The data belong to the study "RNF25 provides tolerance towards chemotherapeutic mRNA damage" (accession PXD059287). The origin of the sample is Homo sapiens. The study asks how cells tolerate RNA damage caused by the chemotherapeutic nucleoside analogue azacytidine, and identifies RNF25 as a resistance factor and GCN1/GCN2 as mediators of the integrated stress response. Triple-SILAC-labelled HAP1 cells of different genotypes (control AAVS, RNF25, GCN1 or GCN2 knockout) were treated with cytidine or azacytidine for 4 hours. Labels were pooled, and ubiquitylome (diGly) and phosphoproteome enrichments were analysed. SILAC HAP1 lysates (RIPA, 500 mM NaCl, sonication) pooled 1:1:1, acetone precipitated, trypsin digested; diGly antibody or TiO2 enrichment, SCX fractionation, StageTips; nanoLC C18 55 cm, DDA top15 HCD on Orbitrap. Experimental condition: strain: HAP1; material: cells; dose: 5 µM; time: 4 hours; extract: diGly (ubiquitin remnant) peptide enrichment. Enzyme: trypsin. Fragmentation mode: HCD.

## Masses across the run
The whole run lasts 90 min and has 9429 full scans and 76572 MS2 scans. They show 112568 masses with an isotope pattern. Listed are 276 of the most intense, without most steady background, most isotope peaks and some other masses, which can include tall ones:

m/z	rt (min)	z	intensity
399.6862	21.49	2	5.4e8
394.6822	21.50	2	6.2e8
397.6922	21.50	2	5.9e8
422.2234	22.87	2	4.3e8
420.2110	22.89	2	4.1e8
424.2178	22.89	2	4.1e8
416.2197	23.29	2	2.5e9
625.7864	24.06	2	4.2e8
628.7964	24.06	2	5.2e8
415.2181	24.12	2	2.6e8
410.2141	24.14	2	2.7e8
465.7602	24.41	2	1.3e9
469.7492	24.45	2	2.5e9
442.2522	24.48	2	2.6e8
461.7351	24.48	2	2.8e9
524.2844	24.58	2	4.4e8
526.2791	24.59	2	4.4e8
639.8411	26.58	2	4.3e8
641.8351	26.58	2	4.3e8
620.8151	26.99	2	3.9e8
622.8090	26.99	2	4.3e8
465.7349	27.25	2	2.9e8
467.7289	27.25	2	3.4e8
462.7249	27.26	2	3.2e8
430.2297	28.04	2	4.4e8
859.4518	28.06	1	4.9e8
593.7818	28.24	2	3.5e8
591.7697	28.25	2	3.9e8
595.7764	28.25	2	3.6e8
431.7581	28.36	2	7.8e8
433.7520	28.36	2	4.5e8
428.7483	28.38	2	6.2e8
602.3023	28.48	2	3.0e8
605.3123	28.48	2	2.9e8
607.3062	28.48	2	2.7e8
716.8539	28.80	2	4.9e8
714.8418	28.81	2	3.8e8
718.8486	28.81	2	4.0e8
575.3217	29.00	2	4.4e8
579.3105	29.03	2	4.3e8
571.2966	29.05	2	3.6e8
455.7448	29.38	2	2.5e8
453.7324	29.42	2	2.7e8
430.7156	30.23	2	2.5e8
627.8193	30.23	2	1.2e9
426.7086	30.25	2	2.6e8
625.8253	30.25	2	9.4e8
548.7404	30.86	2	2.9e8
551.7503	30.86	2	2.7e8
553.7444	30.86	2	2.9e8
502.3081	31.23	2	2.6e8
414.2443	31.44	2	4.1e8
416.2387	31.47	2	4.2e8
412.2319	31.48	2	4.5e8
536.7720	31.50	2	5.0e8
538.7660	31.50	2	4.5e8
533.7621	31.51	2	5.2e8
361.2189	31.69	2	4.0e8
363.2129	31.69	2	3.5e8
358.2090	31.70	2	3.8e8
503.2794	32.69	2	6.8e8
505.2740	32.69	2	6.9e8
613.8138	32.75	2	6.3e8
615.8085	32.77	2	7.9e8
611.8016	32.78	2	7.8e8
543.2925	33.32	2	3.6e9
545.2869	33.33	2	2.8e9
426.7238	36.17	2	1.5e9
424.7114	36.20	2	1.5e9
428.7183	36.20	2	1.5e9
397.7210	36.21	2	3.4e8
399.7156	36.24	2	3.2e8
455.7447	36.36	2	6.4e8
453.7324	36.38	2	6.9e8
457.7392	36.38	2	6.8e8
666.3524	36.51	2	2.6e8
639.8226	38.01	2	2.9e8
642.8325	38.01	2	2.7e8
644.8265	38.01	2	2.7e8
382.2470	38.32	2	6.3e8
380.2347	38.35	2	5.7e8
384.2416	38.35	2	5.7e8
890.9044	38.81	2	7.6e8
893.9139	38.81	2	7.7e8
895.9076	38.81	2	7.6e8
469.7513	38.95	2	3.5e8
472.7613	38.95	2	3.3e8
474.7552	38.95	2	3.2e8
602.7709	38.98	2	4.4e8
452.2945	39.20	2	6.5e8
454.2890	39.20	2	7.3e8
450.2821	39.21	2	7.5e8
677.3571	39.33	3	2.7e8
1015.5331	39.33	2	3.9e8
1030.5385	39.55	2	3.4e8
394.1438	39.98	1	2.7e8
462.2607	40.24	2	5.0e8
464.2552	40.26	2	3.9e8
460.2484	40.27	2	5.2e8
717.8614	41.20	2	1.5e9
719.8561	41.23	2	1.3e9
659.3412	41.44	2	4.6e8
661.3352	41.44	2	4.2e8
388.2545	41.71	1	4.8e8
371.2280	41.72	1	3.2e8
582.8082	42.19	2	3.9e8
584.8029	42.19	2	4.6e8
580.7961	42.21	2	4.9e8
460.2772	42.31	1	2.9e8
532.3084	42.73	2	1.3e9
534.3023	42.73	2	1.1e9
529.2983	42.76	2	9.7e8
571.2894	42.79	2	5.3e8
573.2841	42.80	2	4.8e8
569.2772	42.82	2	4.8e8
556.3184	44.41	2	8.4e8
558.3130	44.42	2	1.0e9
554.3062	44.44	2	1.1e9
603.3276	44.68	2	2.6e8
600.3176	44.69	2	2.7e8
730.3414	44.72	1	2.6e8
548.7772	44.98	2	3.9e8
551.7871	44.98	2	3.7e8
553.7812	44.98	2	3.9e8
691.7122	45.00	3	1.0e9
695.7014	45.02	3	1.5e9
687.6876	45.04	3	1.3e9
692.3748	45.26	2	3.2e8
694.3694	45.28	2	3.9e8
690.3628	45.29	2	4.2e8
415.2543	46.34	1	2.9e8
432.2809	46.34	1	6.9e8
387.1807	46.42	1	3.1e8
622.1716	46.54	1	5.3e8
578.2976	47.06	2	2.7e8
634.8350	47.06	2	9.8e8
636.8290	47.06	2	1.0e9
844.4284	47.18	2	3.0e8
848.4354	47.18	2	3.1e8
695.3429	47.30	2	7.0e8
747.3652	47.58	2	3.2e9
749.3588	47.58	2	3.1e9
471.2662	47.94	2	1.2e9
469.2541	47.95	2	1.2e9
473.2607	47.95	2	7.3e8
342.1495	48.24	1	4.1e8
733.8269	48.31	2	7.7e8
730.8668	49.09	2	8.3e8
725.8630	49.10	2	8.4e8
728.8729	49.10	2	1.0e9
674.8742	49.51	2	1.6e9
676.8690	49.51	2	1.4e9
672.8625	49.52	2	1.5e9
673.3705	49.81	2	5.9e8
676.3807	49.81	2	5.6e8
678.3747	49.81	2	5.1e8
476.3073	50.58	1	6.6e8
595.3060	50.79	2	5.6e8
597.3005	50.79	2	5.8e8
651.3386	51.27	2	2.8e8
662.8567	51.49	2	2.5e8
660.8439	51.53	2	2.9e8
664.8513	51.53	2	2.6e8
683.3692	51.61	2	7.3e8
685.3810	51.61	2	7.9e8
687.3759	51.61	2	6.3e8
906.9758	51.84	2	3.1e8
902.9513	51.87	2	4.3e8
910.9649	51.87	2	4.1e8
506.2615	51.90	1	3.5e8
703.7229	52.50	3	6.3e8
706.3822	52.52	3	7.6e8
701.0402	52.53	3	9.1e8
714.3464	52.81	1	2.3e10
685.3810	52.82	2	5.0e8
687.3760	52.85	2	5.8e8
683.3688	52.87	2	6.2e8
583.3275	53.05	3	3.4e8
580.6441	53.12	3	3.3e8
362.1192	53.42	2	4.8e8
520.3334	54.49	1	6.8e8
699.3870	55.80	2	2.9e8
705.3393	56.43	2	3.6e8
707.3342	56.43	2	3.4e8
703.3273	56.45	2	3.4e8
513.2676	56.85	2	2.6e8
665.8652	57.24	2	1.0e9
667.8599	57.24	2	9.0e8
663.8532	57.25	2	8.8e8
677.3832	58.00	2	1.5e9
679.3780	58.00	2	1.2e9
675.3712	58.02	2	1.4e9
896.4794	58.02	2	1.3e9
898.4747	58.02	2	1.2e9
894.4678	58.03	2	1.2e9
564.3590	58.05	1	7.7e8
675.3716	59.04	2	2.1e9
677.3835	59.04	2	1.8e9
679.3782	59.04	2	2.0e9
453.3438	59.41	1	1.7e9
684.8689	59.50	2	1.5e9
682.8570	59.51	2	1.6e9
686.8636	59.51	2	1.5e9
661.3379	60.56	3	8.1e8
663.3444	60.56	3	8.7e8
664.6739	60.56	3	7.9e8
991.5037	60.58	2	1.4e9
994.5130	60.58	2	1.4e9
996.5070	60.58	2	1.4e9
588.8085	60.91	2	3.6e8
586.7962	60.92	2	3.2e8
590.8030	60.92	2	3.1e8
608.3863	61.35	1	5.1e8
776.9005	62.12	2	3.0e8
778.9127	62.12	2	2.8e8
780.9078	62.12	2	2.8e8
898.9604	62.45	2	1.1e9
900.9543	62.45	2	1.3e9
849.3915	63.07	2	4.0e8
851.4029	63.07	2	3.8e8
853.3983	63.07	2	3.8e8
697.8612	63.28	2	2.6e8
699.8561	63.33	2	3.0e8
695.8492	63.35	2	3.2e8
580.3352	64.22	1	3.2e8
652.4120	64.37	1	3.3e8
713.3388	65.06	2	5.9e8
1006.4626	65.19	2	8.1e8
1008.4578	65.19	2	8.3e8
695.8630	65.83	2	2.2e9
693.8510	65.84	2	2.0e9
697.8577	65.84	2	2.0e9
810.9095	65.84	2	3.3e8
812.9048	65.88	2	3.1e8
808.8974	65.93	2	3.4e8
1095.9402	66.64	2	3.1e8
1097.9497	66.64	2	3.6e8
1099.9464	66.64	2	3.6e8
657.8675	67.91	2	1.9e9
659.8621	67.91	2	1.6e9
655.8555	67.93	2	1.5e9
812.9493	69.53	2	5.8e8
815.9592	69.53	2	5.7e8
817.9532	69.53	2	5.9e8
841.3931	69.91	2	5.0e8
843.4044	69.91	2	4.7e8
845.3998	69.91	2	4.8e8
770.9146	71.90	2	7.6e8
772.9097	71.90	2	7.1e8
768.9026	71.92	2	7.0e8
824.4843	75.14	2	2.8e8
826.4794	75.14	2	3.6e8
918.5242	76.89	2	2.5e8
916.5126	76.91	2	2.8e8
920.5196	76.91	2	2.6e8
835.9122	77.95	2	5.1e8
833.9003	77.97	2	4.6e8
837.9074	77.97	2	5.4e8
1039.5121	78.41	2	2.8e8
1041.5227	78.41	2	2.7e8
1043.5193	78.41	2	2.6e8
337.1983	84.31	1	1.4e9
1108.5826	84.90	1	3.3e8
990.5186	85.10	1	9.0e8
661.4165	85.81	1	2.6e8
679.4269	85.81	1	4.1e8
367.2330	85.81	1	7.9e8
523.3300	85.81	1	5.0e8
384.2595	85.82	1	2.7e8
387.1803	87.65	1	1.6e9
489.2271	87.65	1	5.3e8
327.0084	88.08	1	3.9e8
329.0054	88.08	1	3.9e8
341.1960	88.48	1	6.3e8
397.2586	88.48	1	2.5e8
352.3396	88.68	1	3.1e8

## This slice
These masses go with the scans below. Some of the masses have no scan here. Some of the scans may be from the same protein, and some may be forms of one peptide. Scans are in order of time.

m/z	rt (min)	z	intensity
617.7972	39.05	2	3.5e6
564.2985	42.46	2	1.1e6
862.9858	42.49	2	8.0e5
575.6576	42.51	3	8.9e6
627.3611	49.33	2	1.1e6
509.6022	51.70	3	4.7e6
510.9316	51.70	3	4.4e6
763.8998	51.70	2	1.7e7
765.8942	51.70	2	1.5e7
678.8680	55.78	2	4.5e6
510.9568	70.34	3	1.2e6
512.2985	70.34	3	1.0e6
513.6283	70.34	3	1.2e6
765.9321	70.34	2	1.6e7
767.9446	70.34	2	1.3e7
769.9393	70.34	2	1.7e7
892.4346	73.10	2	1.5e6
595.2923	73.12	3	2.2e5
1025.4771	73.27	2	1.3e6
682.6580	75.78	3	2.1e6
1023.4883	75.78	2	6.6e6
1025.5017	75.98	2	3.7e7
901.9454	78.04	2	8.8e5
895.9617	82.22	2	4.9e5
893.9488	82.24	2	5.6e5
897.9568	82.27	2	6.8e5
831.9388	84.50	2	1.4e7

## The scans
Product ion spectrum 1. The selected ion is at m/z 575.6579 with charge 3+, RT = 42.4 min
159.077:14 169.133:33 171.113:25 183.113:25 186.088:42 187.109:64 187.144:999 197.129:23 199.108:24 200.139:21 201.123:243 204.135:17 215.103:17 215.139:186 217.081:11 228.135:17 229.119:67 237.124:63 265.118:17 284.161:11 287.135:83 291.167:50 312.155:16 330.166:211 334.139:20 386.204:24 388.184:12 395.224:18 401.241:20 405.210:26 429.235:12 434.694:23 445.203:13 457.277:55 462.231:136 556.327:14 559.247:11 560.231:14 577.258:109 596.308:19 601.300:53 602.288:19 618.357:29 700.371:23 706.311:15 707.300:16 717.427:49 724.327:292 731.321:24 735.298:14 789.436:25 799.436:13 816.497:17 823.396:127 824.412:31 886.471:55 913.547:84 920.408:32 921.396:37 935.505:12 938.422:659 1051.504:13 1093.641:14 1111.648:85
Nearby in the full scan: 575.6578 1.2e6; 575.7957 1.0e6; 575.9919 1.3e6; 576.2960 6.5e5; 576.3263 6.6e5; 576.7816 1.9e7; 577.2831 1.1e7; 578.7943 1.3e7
Assignment: DLTGQVPTPVVKQTK[GG]
Estimated confidence: 50%
Alternatives: DLTGQVPTPVVK[GG]QTK [50%]
The site of the modification is ambiguous.
Matched peaks under the best match: 201.123 = a2, 229.119 = b2, 237.124 = y3-NH3(2+), 287.135 = int. TGQ, 312.155 = b3-H2O, 330.166 = b3, 386.204 = int. TGQV, 457.277 = y7(2+), 556.327 = y9(2+), 596.308 = b6-H2O, 618.357 = y4, 717.427 = y5, 816.497 = y6, 913.547 = y7, 1093.641 = y9-H2O, 1111.648 = y9

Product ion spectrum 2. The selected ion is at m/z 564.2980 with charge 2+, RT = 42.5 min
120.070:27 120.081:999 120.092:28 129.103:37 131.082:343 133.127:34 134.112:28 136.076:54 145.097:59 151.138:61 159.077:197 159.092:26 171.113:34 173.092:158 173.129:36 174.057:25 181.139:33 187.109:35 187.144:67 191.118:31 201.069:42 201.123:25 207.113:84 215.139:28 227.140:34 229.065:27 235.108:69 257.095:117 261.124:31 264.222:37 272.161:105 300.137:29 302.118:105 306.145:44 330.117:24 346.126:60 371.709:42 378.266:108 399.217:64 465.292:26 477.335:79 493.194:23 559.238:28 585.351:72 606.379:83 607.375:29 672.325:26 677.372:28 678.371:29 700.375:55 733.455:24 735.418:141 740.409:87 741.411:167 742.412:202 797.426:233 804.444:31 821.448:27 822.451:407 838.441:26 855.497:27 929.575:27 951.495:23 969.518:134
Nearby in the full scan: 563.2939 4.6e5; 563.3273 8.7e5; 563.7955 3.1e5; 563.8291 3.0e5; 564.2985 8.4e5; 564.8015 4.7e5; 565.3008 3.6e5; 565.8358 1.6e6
Assignment: SAFSEEVNIK[Label:2H(4)]
Estimated confidence: 99%
Alternatives: none in contention
Matched peaks: 120.081 = Imm-F, 131.082 = a2, 133.127 = y1-H2O, 134.112 = y1-NH3, 151.138 = y1, 159.077 = b2, 207.113 = int. FS-CO, 235.108 = int. FS, 264.222 = y2, 306.145 = b3, 346.126 = int. SEE, 378.266 = y3, 477.335 = y4, 493.194 = int. FSEE, 606.379 = y5, 735.418 = y6, 804.444 = y7-H2O, 822.451 = y7, 969.518 = y8

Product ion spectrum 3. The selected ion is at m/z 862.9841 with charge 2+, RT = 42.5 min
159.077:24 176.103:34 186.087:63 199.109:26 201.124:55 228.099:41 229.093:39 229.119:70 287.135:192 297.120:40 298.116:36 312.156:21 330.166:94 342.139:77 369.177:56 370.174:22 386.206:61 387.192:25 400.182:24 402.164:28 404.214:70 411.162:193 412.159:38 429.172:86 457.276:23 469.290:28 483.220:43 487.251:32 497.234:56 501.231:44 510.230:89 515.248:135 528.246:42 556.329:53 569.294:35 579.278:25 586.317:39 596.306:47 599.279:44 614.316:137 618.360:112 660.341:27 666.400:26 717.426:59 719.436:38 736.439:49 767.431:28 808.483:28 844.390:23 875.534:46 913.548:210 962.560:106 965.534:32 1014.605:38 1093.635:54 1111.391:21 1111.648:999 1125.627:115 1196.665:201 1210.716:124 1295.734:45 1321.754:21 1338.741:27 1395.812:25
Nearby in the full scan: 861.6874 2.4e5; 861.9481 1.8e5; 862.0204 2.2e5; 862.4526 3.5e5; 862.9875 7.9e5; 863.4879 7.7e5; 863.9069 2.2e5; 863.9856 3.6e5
Assignment: DLTGQVPTPVVK[GG]QTK
Estimated confidence: 95%
Alternatives: none in contention
Matched peaks: 159.077 = int. TG, 186.087 = int. GQ, 199.109 = int. PT, 201.124 = a2, 229.119 = b2, 287.135 = int. TGQ, 312.156 = b3-H2O, 330.166 = b3, 369.177 = b4-H2O, 386.206 = int. TGQV, 387.192 = b4, 457.276 = y7(2+), 487.251 = a5, 497.234 = b5-H2O, 515.248 = b5, 556.329 = y9(2+), 586.317 = a6, 596.306 = b6-H2O, 614.316 = b6, 618.360 = y4, 717.426 = y5, 736.439 = int. PTPVVK[GG], 913.548 = y7, 1014.605 = y8, 1093.635 = y9-H2O, 1111.648 = y9, 1210.716 = y10, 1321.754 = y11-NH3, 1395.812 = y12

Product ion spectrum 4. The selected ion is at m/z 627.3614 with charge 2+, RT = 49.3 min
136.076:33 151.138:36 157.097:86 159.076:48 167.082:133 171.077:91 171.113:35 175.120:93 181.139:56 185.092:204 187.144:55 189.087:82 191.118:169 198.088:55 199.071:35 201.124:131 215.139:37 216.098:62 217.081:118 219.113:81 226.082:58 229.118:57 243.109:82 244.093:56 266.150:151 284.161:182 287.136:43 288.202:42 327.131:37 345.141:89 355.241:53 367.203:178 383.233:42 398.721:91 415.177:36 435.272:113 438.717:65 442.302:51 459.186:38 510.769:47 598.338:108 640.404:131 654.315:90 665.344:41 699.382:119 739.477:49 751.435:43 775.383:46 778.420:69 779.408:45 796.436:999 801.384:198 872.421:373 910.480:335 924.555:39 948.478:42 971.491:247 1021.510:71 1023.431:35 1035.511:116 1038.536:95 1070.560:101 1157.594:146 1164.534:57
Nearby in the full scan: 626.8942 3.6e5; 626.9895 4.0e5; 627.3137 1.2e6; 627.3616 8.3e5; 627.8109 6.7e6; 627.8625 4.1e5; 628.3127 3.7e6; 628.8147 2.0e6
Compared with scan 3, the neutral mass is about 471.25 Da lighter. Shared peaks include that scan's b2. Shifted by that mass: that scan's y7 to 442.302 (y4 here), y9 to 640.404 (y6 here), y10 to 739.477 (y7 here), y12 to 924.555 (y9 here).
Assignment: DLTGQVPTPVVK
Estimated confidence: 90%
Alternatives: none in contention
Matched peaks: 201.124 = a2, 229.118 = b2, 442.302 = y4, 640.404 = y6, 739.477 = y7, 924.555 = y9
Likely co-fragmented peptide: TDQNPTYFLR, charge 2, m/z 627.81; its peaks: 175.120 = y1, 217.081 = b2, 288.202 = y2, 345.141 = b3, 435.272 = y3, 459.186 = b4, 598.338 = y4, 699.382 = y5, 796.436 = y6, 910.480 = y7, 1038.536 = y8

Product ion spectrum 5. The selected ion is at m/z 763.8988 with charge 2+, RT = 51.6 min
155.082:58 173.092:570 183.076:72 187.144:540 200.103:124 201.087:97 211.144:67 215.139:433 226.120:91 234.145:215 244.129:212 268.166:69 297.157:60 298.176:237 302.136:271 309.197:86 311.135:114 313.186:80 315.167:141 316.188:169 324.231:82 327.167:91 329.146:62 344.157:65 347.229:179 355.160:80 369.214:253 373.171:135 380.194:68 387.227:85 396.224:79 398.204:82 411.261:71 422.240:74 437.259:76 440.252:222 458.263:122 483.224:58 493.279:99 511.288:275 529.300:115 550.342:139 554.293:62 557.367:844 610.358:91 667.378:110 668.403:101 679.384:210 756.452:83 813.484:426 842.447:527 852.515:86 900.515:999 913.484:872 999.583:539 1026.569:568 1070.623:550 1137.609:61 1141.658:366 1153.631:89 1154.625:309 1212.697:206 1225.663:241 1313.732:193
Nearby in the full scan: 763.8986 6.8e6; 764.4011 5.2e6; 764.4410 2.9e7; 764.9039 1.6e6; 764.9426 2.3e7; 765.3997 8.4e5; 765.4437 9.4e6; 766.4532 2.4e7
Assignment: TAEAQLAYELQGAR[Label:13C(6)]
Estimated confidence: 99%
Alternatives: none in contention
Matched peaks: 155.082 = b2-H2O, 173.092 = b2, 302.136 = b3, 309.197 = y3, 311.135 = int. EAQ-H2O, 313.186 = int. AQL, 329.146 = int. EAQ, 355.160 = b4-H2O, 373.171 = b4, 437.259 = y4, 483.224 = b5-H2O, 550.342 = y5, 679.384 = y6, 842.447 = y7, 913.484 = y8, 1026.569 = y9, 1137.609 = y10-NH3, 1154.625 = y10, 1225.663 = y11

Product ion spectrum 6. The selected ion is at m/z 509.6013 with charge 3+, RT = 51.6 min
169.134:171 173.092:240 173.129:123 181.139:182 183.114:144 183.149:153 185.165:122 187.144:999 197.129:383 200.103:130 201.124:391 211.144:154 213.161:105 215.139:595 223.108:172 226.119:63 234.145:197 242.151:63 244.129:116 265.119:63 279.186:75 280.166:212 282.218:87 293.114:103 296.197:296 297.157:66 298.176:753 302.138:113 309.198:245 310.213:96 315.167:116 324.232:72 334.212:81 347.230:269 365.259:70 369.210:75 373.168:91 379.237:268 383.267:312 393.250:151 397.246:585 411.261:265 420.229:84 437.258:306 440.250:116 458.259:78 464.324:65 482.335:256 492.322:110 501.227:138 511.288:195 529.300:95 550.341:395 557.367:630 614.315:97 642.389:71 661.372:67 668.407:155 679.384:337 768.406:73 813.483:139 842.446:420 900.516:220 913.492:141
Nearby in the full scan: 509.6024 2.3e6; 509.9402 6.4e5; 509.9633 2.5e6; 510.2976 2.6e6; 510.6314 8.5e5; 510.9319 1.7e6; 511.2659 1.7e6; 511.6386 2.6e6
Same neutral mass as scan 5, in a different charge state and at about the same time. Shared peaks include scan 5's b2, b3, y3, y4, y5, y6, y7 and y8.
Assignment: TAEAQLAYELQGAR[Label:13C(6)]
Estimated confidence: 99%
Alternatives: none in contention
Matched peaks: 173.092 = b2, 181.139 = y1, 302.138 = b3, 309.198 = y3, 420.229 = y4-NH3, 437.258 = y4, 501.227 = b5, 550.341 = y5, 614.315 = b6, 661.372 = y6-H2O, 679.384 = y6, 842.446 = y7, 913.492 = y8

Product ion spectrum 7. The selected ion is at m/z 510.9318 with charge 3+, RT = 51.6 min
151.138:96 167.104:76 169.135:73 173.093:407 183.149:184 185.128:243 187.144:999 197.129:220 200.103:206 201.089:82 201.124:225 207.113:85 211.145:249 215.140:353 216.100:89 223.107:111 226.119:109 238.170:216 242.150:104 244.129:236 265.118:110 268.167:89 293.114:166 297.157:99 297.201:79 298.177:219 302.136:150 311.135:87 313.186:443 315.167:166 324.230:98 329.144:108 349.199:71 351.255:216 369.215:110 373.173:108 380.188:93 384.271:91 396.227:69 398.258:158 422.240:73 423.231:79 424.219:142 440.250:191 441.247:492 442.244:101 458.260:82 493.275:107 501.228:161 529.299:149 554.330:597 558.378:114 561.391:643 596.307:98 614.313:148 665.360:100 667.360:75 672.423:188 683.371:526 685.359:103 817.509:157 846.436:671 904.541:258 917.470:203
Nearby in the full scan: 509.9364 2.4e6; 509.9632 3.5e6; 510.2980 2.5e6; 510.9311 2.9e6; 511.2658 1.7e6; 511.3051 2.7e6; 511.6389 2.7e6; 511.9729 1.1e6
Compared with scan 5, the neutral mass is about 3.99 Da heavier. Recurring here: that scan's b2, b3 and b4. Shifted by that mass: that scan's y3 to 313.186, y4 to 441.247, y5 to 554.330, y6 to 683.371, y7 to 846.436.
Assignment: TAEAQLAYELQGAR[Label:13C(6)15N(4)]
Estimated confidence: 99%
Alternatives: none in contention
Matched peaks: 173.093 = b2, 185.128 = y1, 302.136 = b3, 311.135 = int. EAQ-H2O, 313.186 = y3, 329.144 = int. EAQ, 373.173 = b4, 424.219 = y4-NH3, 441.247 = y4, 501.228 = b5, 554.330 = y5, 596.307 = b6-H2O, 614.313 = b6, 665.360 = y6-H2O, 683.371 = y6, 685.359 = b7, 846.436 = y7, 917.470 = y8

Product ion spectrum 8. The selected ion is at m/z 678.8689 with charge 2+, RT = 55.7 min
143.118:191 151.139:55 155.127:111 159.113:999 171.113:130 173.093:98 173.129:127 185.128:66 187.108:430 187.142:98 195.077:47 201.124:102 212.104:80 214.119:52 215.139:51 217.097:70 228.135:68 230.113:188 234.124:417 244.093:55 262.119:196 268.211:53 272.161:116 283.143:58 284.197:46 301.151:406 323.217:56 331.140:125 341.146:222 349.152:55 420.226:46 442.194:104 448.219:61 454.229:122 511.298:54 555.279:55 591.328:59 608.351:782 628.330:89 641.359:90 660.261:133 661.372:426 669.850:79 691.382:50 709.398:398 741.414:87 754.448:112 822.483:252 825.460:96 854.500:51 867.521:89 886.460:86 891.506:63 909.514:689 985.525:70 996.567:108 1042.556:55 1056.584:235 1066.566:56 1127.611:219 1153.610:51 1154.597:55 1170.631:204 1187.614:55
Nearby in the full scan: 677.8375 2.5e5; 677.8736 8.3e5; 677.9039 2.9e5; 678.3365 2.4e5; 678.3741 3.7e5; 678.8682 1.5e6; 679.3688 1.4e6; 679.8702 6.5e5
Assignment: SVNFSLTPNEIK[Label:13C(6)15N(2)]
Estimated confidence: 99%
Alternatives: none in contention
Matched peaks: 155.127 = y1, 159.113 = a2, 173.129 = int. SL-CO, 187.108 = b2, 201.124 = int. SL, 212.104 = int. PN, 214.119 = int. VN, 215.139 = int. LT, 234.124 = int. NF-CO, 244.093 = int. NE, 262.119 = int. NF, 268.211 = y2, 283.143 = b3-H2O, 301.151 = b3, 331.140 = int. NFS-H2O, 341.146 = int. PNE, 349.152 = int. NFS, 420.226 = a4, 442.194 = int. TPNE, 448.219 = b4, 454.229 = int. PNEI, 511.298 = y4, 591.328 = y5-NH3, 608.351 = y5, 691.382 = y6-H2O, 709.398 = y6, 822.483 = y7, 891.506 = y8-H2O, 909.514 = y8, 1056.584 = y9, 1153.610 = y10-NH3, 1170.631 = y10

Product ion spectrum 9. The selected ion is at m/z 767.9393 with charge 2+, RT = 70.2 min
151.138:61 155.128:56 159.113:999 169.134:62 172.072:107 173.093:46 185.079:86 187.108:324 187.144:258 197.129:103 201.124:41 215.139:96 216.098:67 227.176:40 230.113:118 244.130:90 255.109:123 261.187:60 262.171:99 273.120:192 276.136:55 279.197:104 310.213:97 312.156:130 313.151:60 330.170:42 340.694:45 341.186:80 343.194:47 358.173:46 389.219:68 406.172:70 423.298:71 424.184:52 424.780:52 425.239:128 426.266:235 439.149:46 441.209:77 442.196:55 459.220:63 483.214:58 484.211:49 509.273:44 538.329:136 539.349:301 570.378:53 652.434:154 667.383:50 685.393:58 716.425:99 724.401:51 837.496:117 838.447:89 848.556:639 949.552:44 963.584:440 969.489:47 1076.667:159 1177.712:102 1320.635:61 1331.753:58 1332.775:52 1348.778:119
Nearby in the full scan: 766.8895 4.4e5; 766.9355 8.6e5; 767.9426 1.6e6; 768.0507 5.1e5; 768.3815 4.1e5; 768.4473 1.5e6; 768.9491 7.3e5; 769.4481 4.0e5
Assignment: SVGNTIDPVILFQK[Label:2H(4)]
Estimated confidence: 99%
Alternatives: none in contention
Matched peaks: 151.138 = y1, 159.113 = a2, 169.134 = int. PV-CO, 172.072 = int. GN, 187.108 = b2, 187.144 = int. TI-CO, 197.129 = int. PV, 215.139 = int. TI, 216.098 = int. NT, 227.176 = int. IL, 244.130 = b3, 255.109 = int. GNT-H2O, 261.187 = y2-H2O, 262.171 = y2-NH3, 273.120 = int. GNT, 276.136 = int. FQ, 279.197 = y2, 310.213 = int. PVI, 312.156 = int. DPV, 358.173 = b4, 389.219 = int. LFQ, 423.298 = int. PVIL, 424.780 = y7(2+), 425.239 = int. IDPV, 426.266 = y3, 441.209 = b5-H2O, 442.196 = b5-NH3, 459.220 = b5, 539.349 = y4, 652.434 = y5, 848.556 = y7, 963.584 = y8, 1076.667 = y9, 1177.712 = y10, 1331.753 = y12-NH3, 1348.778 = y12

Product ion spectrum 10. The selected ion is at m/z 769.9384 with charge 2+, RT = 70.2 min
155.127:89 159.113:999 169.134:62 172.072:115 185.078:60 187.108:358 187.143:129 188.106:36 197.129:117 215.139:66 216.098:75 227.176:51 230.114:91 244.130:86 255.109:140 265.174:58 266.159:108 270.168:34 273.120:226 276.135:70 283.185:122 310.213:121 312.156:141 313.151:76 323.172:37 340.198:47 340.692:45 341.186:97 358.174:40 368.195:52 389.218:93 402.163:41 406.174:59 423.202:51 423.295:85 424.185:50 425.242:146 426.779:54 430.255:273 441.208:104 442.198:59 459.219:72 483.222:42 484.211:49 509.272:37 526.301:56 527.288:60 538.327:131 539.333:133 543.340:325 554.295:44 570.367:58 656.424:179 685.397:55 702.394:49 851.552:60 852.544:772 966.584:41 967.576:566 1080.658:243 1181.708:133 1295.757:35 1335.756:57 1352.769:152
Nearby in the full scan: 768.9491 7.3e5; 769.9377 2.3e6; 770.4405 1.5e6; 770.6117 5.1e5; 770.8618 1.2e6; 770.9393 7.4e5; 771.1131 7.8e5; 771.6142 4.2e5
Compared with scan 9, this peptide measures about 4.00 Da heavier. Recurring here: scan 9's b2, b3, b4 and b5. Shifted by that mass, divided by the ion's charge: scan 9's y3 to 430.255, y4 to 543.340, y5 to 656.424, y7 to 852.544, y7(2+) to 426.779.
Assignment: SVGNTIDPVILFQK[Label:13C(6)15N(2)]
Estimated confidence: 99%
Alternatives: none in contention
Matched peaks: 155.127 = y1, 159.113 = a2, 169.134 = int. PV-CO, 172.072 = int. GN, 187.108 = b2, 187.143 = int. TI-CO, 197.129 = int. PV, 215.139 = int. TI, 216.098 = int. NT, 227.176 = int. IL, 244.130 = b3, 255.109 = int. GNT-H2O, 265.174 = y2-H2O, 266.159 = y2-NH3, 273.120 = int. GNT, 276.135 = int. FQ, 283.185 = y2, 310.213 = int. PVI, 312.156 = int. DPV, 358.174 = b4, 389.218 = int. LFQ, 423.295 = int. PVIL, 425.242 = int. IDPV, 426.779 = y7(2+), 430.255 = y3, 441.208 = b5-H2O, 442.198 = b5-NH3, 459.219 = b5, 543.340 = y4, 554.295 = b6-H2O, 570.367 = int. PVILF, 656.424 = y5, 852.544 = y7, 967.576 = y8, 1080.658 = y9, 1181.708 = y10, 1295.757 = y11, 1352.769 = y12

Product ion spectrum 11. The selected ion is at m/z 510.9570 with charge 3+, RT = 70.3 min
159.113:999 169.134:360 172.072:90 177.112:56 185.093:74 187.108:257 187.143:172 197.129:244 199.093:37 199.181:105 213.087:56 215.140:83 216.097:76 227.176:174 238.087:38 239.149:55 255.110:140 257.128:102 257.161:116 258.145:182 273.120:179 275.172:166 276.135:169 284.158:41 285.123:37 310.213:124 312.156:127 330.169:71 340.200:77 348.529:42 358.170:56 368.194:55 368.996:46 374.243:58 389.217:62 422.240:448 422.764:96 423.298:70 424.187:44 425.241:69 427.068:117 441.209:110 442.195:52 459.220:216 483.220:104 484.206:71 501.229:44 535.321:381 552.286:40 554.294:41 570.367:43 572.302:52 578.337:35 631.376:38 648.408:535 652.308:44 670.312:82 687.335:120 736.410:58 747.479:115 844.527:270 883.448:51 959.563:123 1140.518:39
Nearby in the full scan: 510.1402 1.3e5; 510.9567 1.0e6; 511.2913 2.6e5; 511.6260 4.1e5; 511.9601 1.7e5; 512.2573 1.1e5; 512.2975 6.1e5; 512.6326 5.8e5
Relative to scan 9, this peptide measures about 4.01 Da lighter. Recurring here: that scan's b2, b4 and b5. Shifted by that mass, divided by the ion's charge: scan 9's y3 to 422.240, y4 to 535.321, y5 to 648.408, y7 to 844.527, y7(2+) to 422.764.
Assignment: SVGNTIDPVILFQK
Estimated confidence: 99%
Alternatives: none in contention
Matched peaks: 159.113 = a2, 169.134 = int. PV-CO, 172.072 = int. GN, 185.093 = int. DP-CO, 187.108 = b2, 187.143 = int. TI-CO, 197.129 = int. PV, 199.181 = int. IL-CO, 213.087 = int. DP, 215.140 = int. TI, 216.097 = int. NT, 227.176 = int. IL, 255.110 = int. GNT-H2O, 257.161 = y2-H2O, 258.145 = y2-NH3, 273.120 = int. GNT, 275.172 = y2, 276.135 = int. FQ, 310.213 = int. PVI, 312.156 = int. DPV, 358.170 = b4, 374.243 = y6(2+), 389.217 = int. LFQ, 422.240 = y3, 422.764 = y7(2+), 423.298 = int. PVIL, 425.241 = int. IDPV, 441.209 = b5-H2O, 442.195 = b5-NH3, 459.220 = b5, 535.321 = y4, 554.294 = b6-H2O, 570.367 = int. PVILF, 572.302 = b6, 578.337 = y10-H2O(2+), 631.376 = y5-NH3, 648.408 = y5, 670.312 = b7-NH3, 687.335 = b7, 747.479 = y6, 844.527 = y7, 883.448 = b9, 959.563 = y8

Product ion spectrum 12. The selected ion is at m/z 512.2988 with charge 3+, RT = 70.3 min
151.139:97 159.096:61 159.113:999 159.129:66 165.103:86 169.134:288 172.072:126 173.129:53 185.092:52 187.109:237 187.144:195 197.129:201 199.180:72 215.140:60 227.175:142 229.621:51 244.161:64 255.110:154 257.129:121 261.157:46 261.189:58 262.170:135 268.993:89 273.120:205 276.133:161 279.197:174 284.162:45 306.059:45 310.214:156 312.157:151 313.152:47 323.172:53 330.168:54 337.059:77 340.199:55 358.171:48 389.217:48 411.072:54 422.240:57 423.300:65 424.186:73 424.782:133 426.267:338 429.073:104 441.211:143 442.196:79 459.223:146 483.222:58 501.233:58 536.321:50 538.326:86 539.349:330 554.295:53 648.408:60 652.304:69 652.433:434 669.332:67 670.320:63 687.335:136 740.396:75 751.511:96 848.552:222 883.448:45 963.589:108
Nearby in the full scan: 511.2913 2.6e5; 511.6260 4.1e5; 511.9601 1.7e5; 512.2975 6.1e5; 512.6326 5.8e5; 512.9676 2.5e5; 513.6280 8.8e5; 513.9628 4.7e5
Same neutral mass as scan 9, in a different charge state and at about the same time. Shared peaks include scan 9's y1, y2, y3, y4, y5, y7, y7(2+) and y8.
Assignment: SVGNTIDPVILFQK[Label:2H(4)]
Estimated confidence: 99%
Alternatives: none in contention
Matched peaks: 151.139 = y1, 159.113 = a2, 169.134 = int. PV-CO, 172.072 = int. GN, 187.109 = b2, 187.144 = int. TI-CO, 197.129 = int. PV, 199.180 = int. IL-CO, 215.140 = int. TI, 227.175 = int. IL, 255.110 = int. GNT-H2O, 261.189 = y2-H2O, 262.170 = y2-NH3, 273.120 = int. GNT, 276.133 = int. FQ, 279.197 = y2, 310.214 = int. PVI, 312.157 = int. DPV, 330.168 = int. TID, 358.171 = b4, 389.217 = int. LFQ, 423.300 = int. PVIL, 424.782 = y7(2+), 426.267 = y3, 441.211 = b5-H2O, 442.196 = b5-NH3, 459.223 = b5, 539.349 = y4, 554.295 = b6-H2O, 652.433 = y5, 669.332 = b7-H2O, 687.335 = b7, 751.511 = y6, 848.552 = y7, 883.448 = b9, 963.589 = y8

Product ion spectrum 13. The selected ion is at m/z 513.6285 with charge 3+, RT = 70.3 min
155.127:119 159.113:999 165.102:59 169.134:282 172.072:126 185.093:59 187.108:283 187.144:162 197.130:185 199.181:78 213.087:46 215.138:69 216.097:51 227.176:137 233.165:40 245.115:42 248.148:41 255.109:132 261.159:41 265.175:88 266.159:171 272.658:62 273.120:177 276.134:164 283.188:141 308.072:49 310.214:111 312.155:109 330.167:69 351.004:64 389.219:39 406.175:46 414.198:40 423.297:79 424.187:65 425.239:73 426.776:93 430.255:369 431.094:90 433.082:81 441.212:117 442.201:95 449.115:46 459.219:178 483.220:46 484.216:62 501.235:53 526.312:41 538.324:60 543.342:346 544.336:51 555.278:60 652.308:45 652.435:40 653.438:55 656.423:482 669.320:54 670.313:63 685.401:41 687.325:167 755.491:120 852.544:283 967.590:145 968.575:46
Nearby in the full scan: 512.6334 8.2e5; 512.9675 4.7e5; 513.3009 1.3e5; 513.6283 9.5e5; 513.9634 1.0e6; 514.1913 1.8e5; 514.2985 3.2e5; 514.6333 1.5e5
The same neutral mass as scan 10, at another charge and at about the same time. The peaks in common include scan 10's b5, y1, y2, y3, y4, y5, y7 and y7(2+).
Assignment: SVGNTIDPVILFQK[Label:13C(6)15N(2)]
Estimated confidence: 99%
Alternatives: none in contention
Matched peaks: 155.127 = y1, 159.113 = a2, 169.134 = int. PV-CO, 172.072 = int. GN, 185.093 = int. DP-CO, 187.108 = b2, 187.144 = int. TI-CO, 197.130 = int. PV, 199.181 = int. IL-CO, 213.087 = int. DP, 215.138 = int. TI, 216.097 = int. NT, 227.176 = int. IL, 233.165 = int. LF-CO, 255.109 = int. GNT-H2O, 261.159 = int. LF, 265.175 = y2-H2O, 266.159 = y2-NH3, 273.120 = int. GNT, 276.134 = int. FQ, 283.188 = y2, 310.214 = int. PVI, 312.155 = int. DPV, 330.167 = int. TID, 389.219 = int. LFQ, 423.297 = int. PVIL, 425.239 = int. IDPV, 426.776 = y7(2+), 430.255 = y3, 441.212 = b5-H2O, 459.219 = b5, 526.312 = y4-NH3, 543.342 = y4, 555.278 = b6-NH3, 656.423 = y5, 669.320 = b7-H2O, 687.325 = b7, 755.491 = y6, 852.544 = y7

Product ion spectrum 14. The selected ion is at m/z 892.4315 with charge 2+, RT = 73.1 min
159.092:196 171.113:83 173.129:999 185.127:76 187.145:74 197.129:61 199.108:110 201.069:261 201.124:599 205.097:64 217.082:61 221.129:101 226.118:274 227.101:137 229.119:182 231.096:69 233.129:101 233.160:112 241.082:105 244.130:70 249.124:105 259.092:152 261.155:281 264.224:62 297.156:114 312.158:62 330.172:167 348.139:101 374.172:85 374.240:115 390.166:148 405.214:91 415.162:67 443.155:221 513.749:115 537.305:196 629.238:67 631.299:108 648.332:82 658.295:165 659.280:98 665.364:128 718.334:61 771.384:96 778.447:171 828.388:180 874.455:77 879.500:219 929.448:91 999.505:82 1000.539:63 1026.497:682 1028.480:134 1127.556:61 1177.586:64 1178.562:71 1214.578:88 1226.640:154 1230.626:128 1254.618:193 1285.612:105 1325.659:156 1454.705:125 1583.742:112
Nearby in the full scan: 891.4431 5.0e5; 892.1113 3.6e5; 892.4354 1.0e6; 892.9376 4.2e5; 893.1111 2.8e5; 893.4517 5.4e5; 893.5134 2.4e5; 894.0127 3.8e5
Assignment: SIEEAC[+125.0477]FTLQYLNK
Estimated confidence: 90%
Alternatives: none in contention
Matched peaks: 173.129 = a2, 201.124 = b2, 244.130 = y2-NH3, 261.155 = y2, 312.158 = b3-H2O, 374.240 = y3, 405.214 = int. LQY, 537.305 = y4, 648.332 = y5-NH3, 665.364 = y5, 778.447 = y6, 879.500 = y7, 1254.618 = y9, 1325.659 = y10, 1454.705 = y11, 1583.742 = y12

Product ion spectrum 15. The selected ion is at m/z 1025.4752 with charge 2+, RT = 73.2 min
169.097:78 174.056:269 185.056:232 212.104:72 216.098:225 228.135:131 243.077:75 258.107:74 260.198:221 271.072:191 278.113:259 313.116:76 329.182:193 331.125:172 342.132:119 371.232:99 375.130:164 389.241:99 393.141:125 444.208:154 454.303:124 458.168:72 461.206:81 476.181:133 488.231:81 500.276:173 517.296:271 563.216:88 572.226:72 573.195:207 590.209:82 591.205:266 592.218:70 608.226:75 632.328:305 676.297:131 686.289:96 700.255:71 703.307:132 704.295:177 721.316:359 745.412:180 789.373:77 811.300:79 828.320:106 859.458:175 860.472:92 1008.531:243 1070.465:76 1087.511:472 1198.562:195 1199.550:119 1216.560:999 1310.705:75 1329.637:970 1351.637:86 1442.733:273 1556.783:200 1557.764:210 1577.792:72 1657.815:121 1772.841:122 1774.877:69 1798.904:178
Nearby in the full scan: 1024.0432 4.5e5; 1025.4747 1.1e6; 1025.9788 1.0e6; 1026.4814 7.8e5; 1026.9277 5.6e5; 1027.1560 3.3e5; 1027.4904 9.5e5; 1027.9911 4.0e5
Assignment: SW[+3.9949]DTNLIEC[+125.0477]NLDQELK
Estimated confidence: 40%
Alternatives: none in contention
Matched peaks: 216.098 = int. TN, 228.135 = int. NL, 258.107 = int. QE, 260.198 = y2, 278.113 = b2, 313.116 = int. DTN-H2O, 329.182 = int. TNL, 331.125 = int. DTN, 371.232 = y3-H2O, 375.130 = b3-H2O, 389.241 = y3, 393.141 = b3, 444.208 = int. DTNL, 476.181 = b4-H2O, 500.276 = y4-NH3, 517.296 = y4, 591.205 = b5-NH3, 608.226 = b5, 632.328 = y5, 703.307 = b6-H2O, 704.295 = b6-NH3, 721.316 = b6, 745.412 = y6, 859.458 = y7, 1087.511 = y8, 1216.560 = y9, 1329.637 = y10, 1442.733 = y11, 1556.783 = y12, 1657.815 = y13, 1772.841 = y14

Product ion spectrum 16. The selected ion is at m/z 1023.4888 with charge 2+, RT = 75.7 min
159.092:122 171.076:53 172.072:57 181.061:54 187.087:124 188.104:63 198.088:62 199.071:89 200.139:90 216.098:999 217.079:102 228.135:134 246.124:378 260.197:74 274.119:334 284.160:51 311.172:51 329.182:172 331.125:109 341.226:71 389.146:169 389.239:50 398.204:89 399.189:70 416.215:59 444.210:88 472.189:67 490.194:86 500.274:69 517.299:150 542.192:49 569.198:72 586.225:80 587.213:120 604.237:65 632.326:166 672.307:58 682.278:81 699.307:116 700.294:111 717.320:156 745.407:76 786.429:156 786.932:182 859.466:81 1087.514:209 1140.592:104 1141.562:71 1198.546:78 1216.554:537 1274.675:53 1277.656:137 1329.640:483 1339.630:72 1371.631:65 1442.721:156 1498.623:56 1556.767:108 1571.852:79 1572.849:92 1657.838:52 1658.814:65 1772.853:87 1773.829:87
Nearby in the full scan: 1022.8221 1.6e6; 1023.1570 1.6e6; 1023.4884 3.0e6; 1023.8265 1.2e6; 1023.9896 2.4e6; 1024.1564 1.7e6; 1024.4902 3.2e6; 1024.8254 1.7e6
Assignment: SWDTNLIEC[+125.0477]NLDQELK
Estimated confidence: 90%
Alternatives: none in contention
Matched peaks: 159.092 = Imm-W, 188.104 = int. TN-CO, 198.088 = int. TN-H2O, 200.139 = int. NL-CO, 216.098 = int. TN, 228.135 = int. NL, 246.124 = a2, 260.197 = y2, 274.119 = b2, 311.172 = int. TNL-H2O, 329.182 = int. TNL, 331.125 = int. DTN, 389.146 = b3, 389.239 = y3, 444.210 = int. DTNL, 490.194 = b4, 500.274 = y4-NH3, 517.299 = y4, 586.225 = b5-H2O, 587.213 = b5-NH3, 604.237 = b5, 632.326 = y5, 699.307 = b6-H2O, 700.294 = b6-NH3, 717.320 = b6, 745.407 = y6, 1087.514 = y8, 1198.546 = y9-H2O, 1216.554 = y9, 1329.640 = y10, 1442.721 = y11, 1556.767 = y12, 1772.853 = y14

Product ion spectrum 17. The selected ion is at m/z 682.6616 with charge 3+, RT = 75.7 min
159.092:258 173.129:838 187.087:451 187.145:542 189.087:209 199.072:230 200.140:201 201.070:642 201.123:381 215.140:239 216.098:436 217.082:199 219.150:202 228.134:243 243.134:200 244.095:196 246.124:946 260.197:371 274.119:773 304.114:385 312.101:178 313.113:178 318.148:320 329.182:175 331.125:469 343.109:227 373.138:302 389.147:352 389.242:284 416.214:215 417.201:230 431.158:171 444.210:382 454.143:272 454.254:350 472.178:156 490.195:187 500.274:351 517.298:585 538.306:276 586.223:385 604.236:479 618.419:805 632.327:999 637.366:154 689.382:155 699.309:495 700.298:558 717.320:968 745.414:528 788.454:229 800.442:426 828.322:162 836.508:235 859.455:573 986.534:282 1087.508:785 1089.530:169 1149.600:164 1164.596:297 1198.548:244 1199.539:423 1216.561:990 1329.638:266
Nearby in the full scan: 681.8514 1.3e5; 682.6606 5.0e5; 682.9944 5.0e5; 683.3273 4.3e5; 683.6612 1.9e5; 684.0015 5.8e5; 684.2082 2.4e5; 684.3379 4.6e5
Same neutral mass as scan 16, in a different charge state and at about the same time. The peaks in common include that scan's y2, y3, y4, y5, y6, y8, y9 and y10.
Assignment: SWDTNLIEC[+125.0477]NLDQELK
Estimated confidence: 90%
Alternatives: none in contention
Matched peaks: 159.092 = Imm-W, 189.087 = int. DT-CO, 199.072 = int. DT-H2O, 200.140 = int. NL-CO, 215.140 = int. IE-CO, 216.098 = int. TN, 217.082 = int. DT, 228.134 = int. NL, 243.134 = int. IE, 244.095 = int. DQ, 246.124 = a2, 260.197 = y2, 274.119 = b2, 313.113 = int. DTN-H2O, 329.182 = int. TNL, 331.125 = int. DTN, 343.109 = int. C[+125.0477]N, 373.138 = int. DQE, 389.147 = b3, 389.242 = y3, 444.210 = int. DTNL, 472.178 = b4-H2O, 490.195 = b4, 500.274 = y4-NH3, 517.298 = y4, 586.223 = b5-H2O, 604.236 = b5, 632.327 = y5, 699.309 = b6-H2O, 700.298 = b6-NH3, 717.320 = b6, 745.414 = y6, 859.455 = y7, 1087.508 = y8, 1198.548 = y9-H2O, 1199.539 = y9-NH3, 1216.561 = y9, 1329.638 = y10

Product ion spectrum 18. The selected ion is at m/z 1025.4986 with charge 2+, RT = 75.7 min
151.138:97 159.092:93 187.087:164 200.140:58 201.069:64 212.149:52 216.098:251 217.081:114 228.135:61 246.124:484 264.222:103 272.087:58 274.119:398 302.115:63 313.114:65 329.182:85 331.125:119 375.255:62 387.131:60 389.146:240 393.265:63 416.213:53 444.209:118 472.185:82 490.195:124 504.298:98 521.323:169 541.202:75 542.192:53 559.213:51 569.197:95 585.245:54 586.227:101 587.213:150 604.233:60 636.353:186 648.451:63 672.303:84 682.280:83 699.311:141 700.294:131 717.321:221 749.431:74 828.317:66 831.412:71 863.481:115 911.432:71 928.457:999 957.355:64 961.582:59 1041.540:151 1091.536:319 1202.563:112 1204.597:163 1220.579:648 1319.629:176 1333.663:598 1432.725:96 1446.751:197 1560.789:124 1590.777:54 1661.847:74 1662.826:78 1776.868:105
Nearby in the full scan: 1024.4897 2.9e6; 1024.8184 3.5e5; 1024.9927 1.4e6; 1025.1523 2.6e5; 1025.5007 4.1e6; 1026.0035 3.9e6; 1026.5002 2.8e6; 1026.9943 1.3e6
Compared with scan 16, this peptide measures about 4.02 Da heavier. The peaks in common include that scan's b2, b3, b4, b5 and b6. Moved by the same mass: scan 16's y2 to 264.222, y3 to 393.265, y4 to 521.323, y5 to 636.353, y6 to 749.431.
Assignment: SWDTNLIEC[+125.0477]NLDQELK[+4.0251]
Estimated confidence: 90%
Alternatives: none in contention
Matched peaks: 151.138 = y1, 159.092 = Imm-W, 200.140 = int. NL-CO, 216.098 = int. TN, 217.081 = int. DT, 228.135 = int. NL, 246.124 = a2, 264.222 = y2, 274.119 = b2, 302.115 = int. WD, 313.114 = int. DTN-H2O, 329.182 = int. TNL, 331.125 = int. DTN, 375.255 = y3-H2O, 389.146 = b3, 393.265 = y3, 444.209 = int. DTNL, 472.185 = b4-H2O, 490.195 = b4, 504.298 = y4-NH3, 521.323 = y4, 586.227 = b5-H2O, 587.213 = b5-NH3, 604.233 = b5, 636.353 = y5, 699.311 = b6-H2O, 700.294 = b6-NH3, 717.321 = b6, 749.431 = y6, 863.481 = y7, 1091.536 = y8, 1202.563 = y9-H2O, 1220.579 = y9, 1333.663 = y10, 1446.751 = y11, 1560.789 = y12, 1661.847 = y13, 1776.868 = y14

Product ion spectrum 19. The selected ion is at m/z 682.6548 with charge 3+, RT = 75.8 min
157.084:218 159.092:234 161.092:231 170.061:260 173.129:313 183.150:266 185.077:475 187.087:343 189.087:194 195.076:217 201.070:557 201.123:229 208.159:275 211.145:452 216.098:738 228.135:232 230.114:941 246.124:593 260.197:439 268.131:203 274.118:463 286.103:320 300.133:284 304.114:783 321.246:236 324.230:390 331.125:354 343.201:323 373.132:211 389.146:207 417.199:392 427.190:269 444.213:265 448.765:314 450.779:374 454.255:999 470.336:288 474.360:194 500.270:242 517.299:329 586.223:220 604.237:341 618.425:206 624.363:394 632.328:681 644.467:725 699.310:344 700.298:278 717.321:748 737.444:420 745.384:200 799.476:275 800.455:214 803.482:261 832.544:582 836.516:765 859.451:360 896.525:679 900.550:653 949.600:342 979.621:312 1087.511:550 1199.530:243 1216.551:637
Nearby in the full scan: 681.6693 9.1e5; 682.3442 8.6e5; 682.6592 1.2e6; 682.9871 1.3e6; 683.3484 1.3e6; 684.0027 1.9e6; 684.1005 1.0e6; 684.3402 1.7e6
Same precursor as scan 17 and at about the same time. Shared peaks include scan 17's b5, b6, y2, y4, y5, y7, y8 and y9.
Assignment: SWDTNLIEC[+125.0477]NLDQELK
Estimated confidence: 90%
Alternatives: none in contention
Matched peaks: 159.092 = Imm-W, 246.124 = a2, 260.197 = y2, 274.118 = b2, 331.125 = int. DTN, 389.146 = b3, 500.270 = y4-NH3, 517.299 = y4, 586.223 = b5-H2O, 604.237 = b5, 632.328 = y5, 699.310 = b6-H2O, 700.298 = b6-NH3, 717.321 = b6, 859.451 = y7, 1087.511 = y8, 1199.530 = y9-NH3, 1216.551 = y9

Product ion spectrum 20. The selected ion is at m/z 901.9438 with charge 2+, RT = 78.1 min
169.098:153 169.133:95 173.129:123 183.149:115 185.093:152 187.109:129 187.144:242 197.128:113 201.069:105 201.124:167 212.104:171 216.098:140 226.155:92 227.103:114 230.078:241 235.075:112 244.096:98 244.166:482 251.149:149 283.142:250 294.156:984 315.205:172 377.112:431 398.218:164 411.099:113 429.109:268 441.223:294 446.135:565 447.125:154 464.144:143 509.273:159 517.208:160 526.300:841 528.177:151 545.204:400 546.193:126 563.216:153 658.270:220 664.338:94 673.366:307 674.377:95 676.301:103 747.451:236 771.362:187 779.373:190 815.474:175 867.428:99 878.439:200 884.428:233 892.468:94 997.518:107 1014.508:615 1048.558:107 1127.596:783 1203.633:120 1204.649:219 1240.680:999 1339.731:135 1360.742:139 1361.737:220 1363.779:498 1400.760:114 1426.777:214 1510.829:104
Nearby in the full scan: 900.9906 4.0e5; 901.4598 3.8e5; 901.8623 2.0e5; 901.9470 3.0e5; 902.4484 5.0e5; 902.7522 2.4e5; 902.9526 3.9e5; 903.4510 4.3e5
Assignment: DNM[+15.9949]SVILIC[+125.0477]FPNAPK
Estimated confidence: 90%
Alternatives: none in contention
Matched peaks: 169.098 = int. AP, 187.109 = int. SV, 212.104 = int. PN, 226.155 = y2-H2O, 230.078 = b2, 235.075 = int. M[+15.9949]S, 244.166 = y2, 283.142 = int. PNA, 315.205 = y3, 377.112 = b3, 446.135 = b4-H2O, 447.125 = b4-NH3, 464.144 = b4, 509.273 = y5-NH3, 526.300 = y5, 545.204 = b5-H2O, 546.193 = b5-NH3, 563.216 = b5, 673.366 = y6, 676.301 = b6, 771.362 = b7-H2O, 1014.508 = y8, 1127.596 = y9, 1240.680 = y10, 1339.731 = y11, 1426.777 = y12

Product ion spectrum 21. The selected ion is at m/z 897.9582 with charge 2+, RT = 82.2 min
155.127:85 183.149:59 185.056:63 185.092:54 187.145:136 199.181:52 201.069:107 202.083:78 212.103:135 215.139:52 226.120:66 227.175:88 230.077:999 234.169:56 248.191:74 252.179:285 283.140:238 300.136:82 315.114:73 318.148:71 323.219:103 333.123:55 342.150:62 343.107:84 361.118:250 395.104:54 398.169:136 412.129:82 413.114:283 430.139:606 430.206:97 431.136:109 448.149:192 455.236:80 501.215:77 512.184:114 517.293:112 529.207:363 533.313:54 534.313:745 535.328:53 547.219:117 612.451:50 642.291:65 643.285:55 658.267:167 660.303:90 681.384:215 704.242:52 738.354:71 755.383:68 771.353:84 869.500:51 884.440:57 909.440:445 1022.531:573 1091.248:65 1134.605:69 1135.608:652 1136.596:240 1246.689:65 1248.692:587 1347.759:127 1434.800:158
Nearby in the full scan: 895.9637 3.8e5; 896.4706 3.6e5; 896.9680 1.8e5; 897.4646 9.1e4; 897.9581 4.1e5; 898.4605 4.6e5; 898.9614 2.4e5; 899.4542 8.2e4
Assignment: DNMSVILIC[+125.0477]FPNAPK[+8.0142]
Estimated confidence: 90%
Alternatives: none in contention
Matched peaks: 155.127 = y1, 199.181 = int. IL-CO, 202.083 = a2, 212.103 = int. PN, 227.175 = int. IL, 230.077 = b2, 234.169 = y2-H2O, 252.179 = y2, 283.140 = int. PNA, 300.136 = int. MSV-H2O, 318.148 = int. MSV, 323.219 = y3, 333.123 = a3, 342.150 = int. IC[+125.0477], 343.107 = b3-H2O, 361.118 = b3, 430.139 = b4-H2O, 430.206 = int. FPNA, 448.149 = b4, 455.236 = int. LIC[+125.0477], 529.207 = b5-H2O, 534.313 = y5, 547.219 = b5, 642.291 = b6-H2O, 660.303 = b6, 681.384 = y6, 755.383 = b7-H2O, 909.440 = y7, 1022.531 = y8, 1135.608 = y9, 1248.692 = y10, 1347.759 = y11, 1434.800 = y12

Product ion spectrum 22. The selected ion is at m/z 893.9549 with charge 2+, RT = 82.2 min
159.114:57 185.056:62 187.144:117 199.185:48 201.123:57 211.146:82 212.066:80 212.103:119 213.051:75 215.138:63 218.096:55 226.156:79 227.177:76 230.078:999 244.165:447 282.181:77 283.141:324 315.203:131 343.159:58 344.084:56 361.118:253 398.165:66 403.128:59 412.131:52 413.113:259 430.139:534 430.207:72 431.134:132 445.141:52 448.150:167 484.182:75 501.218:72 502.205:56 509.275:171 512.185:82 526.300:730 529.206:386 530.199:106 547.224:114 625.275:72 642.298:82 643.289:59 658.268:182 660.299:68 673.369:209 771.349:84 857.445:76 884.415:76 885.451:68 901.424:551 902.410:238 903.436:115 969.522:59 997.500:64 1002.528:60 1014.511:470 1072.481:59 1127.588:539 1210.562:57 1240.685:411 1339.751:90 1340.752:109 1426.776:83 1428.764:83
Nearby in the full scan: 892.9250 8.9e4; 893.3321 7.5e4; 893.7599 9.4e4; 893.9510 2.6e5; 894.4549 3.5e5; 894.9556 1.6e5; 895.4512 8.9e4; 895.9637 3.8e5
Compared with scan 21, this peptide measures about 8.01 Da lighter. Shared peaks include that scan's b2, b3, b4, b5 and b6. Shifted by that mass: that scan's y2 to 244.165, y3 to 315.203, y5 to 526.300, y6 to 673.369, y7 to 901.424.
Assignment: DNMSVILIC[+125.0477]FPNAPK
Estimated confidence: 90%
Alternatives: none in contention
Matched peaks: 212.066 = b2-H2O, 212.103 = int. PN, 213.051 = b2-NH3, 226.156 = y2-H2O, 227.177 = int. IL, 230.078 = b2, 244.165 = y2, 283.141 = int. PNA, 315.203 = y3, 361.118 = b3, 430.139 = b4-H2O, 430.207 = int. FPNA, 448.150 = b4, 509.275 = y5-NH3, 526.300 = y5, 529.206 = b5-H2O, 530.199 = b5-NH3, 547.224 = b5, 642.298 = b6-H2O, 660.299 = b6, 673.369 = y6, 901.424 = y7, 1014.511 = y8, 1127.588 = y9, 1240.685 = y10, 1339.751 = y11, 1340.752 = y11 iso1, 1426.776 = y12

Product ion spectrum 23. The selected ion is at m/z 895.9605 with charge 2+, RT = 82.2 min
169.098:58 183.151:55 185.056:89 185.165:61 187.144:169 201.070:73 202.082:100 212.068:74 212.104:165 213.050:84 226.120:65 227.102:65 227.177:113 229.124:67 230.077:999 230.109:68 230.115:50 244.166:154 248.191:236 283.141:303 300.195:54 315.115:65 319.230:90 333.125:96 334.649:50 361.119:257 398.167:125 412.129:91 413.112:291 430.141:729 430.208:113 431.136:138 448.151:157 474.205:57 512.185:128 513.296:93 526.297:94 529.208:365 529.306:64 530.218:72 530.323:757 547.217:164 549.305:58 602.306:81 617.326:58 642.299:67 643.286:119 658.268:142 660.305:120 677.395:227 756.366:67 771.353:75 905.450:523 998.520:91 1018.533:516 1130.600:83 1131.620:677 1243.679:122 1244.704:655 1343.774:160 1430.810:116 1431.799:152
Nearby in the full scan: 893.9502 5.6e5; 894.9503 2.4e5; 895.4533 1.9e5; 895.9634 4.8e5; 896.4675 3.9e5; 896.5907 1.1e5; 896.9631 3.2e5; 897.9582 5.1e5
Relative to scan 22, the neutral mass is about 4.01 Da heavier. The peaks in common include that scan's b2, b3, b4, b5 and b6. Shifted by that mass: scan 22's y5 to 530.323, y6 to 677.395, y7 to 905.450, y8 to 1018.533, y9 to 1131.620.
Assignment: DNMSVILIC[+125.0477]FPNAPK[+4.0251]
Estimated confidence: 90%
Alternatives: none in contention
Matched peaks: 169.098 = int. AP, 202.082 = a2, 212.068 = b2-H2O, 212.104 = int. PN, 213.050 = b2-NH3, 227.177 = int. IL, 230.077 = b2, 248.191 = y2, 283.141 = int. PNA, 300.195 = int. SVI, 319.230 = y3, 333.125 = a3, 361.119 = b3, 430.141 = b4-H2O, 430.208 = int. FPNA, 448.151 = b4, 513.296 = y5-NH3, 529.208 = b5-H2O, 530.323 = y5, 547.217 = b5, 602.306 = int. LIC[+125.0477]F, 642.299 = b6-H2O, 660.305 = b6, 677.395 = y6, 756.366 = b7-NH3, 905.450 = y7, 1018.533 = y8, 1131.620 = y9, 1244.704 = y10, 1343.774 = y11, 1430.810 = y12

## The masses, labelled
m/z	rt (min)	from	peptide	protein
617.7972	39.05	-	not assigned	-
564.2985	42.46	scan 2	SAFSEEVNIK[Label:2H(4)]	FLOT2
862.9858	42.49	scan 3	DLTGQVPTPVVK[GG]QTK	MAP1B
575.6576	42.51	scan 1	DLTGQVPTPVVKQTK[GG] (site uncertain)	MAP1B
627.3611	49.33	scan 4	DLTGQVPTPVVK	MAP1B
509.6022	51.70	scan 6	TAEAQLAYELQGAR[Label:13C(6)]	FLOT2
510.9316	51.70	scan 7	TAEAQLAYELQGAR[Label:13C(6)15N(4)]	FLOT2
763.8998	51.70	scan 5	TAEAQLAYELQGAR[Label:13C(6)]	FLOT2
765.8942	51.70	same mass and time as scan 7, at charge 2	TAEAQLAYELQGAR[Label:13C(6)15N(4)]	FLOT2
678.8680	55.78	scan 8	SVNFSLTPNEIK[Label:13C(6)15N(2)]	MAP1B
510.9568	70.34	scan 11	SVGNTIDPVILFQK	MAP1B
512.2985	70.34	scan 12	SVGNTIDPVILFQK[Label:2H(4)]	MAP1B
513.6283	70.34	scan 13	SVGNTIDPVILFQK[Label:13C(6)15N(2)]	MAP1B
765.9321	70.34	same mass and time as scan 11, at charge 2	SVGNTIDPVILFQK	MAP1B
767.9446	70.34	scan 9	SVGNTIDPVILFQK[Label:2H(4)]	MAP1B
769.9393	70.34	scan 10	SVGNTIDPVILFQK[Label:13C(6)15N(2)]	MAP1B
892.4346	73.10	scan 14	SIEEAC[+125.0477]FTLQYLNK	MAP1B
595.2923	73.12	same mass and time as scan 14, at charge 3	SIEEAC[+125.0477]FTLQYLNK	MAP1B
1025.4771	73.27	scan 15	SW[+3.9949]DTNLIEC[+125.0477]NLDQELK (only a guess)	MAP1B, if the peptide is right
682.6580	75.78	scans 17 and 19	SWDTNLIEC[+125.0477]NLDQELK	MAP1B
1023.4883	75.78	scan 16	SWDTNLIEC[+125.0477]NLDQELK	MAP1B
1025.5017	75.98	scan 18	SWDTNLIEC[+125.0477]NLDQELK[+4.0251]	MAP1B
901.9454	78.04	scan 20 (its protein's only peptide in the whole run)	DNM[+15.9949]SVILIC[+125.0477]FPNAPK	PPM1A (rests on one peptide)
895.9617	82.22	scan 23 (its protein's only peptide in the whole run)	DNMSVILIC[+125.0477]FPNAPK[+4.0251]	PPM1A (rests on one peptide)
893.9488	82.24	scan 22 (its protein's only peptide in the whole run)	DNMSVILIC[+125.0477]FPNAPK	PPM1A (rests on one peptide)
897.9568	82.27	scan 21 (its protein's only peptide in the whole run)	DNMSVILIC[+125.0477]FPNAPK[+8.0142]	PPM1A (rests on one peptide)
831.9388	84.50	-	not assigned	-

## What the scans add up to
- Scans 1, 3, 4, 8, 9, 10, 11, 12, 13, 14, 16, 17, 18 and 19: 6 peptides of Microtubule-associated protein 1B (MAP1B, P46821). These scans cover residues 65-80, 377-390, 401-414, 520-534 and 1276-1287 of its 2468 residues. Scan 15 may belong here too.
- Scans 2, 5, 6 and 7: 2 peptides of Flotillin-2 (FLOT2, Q14254). These scans cover residues 224-247 of its 428 residues.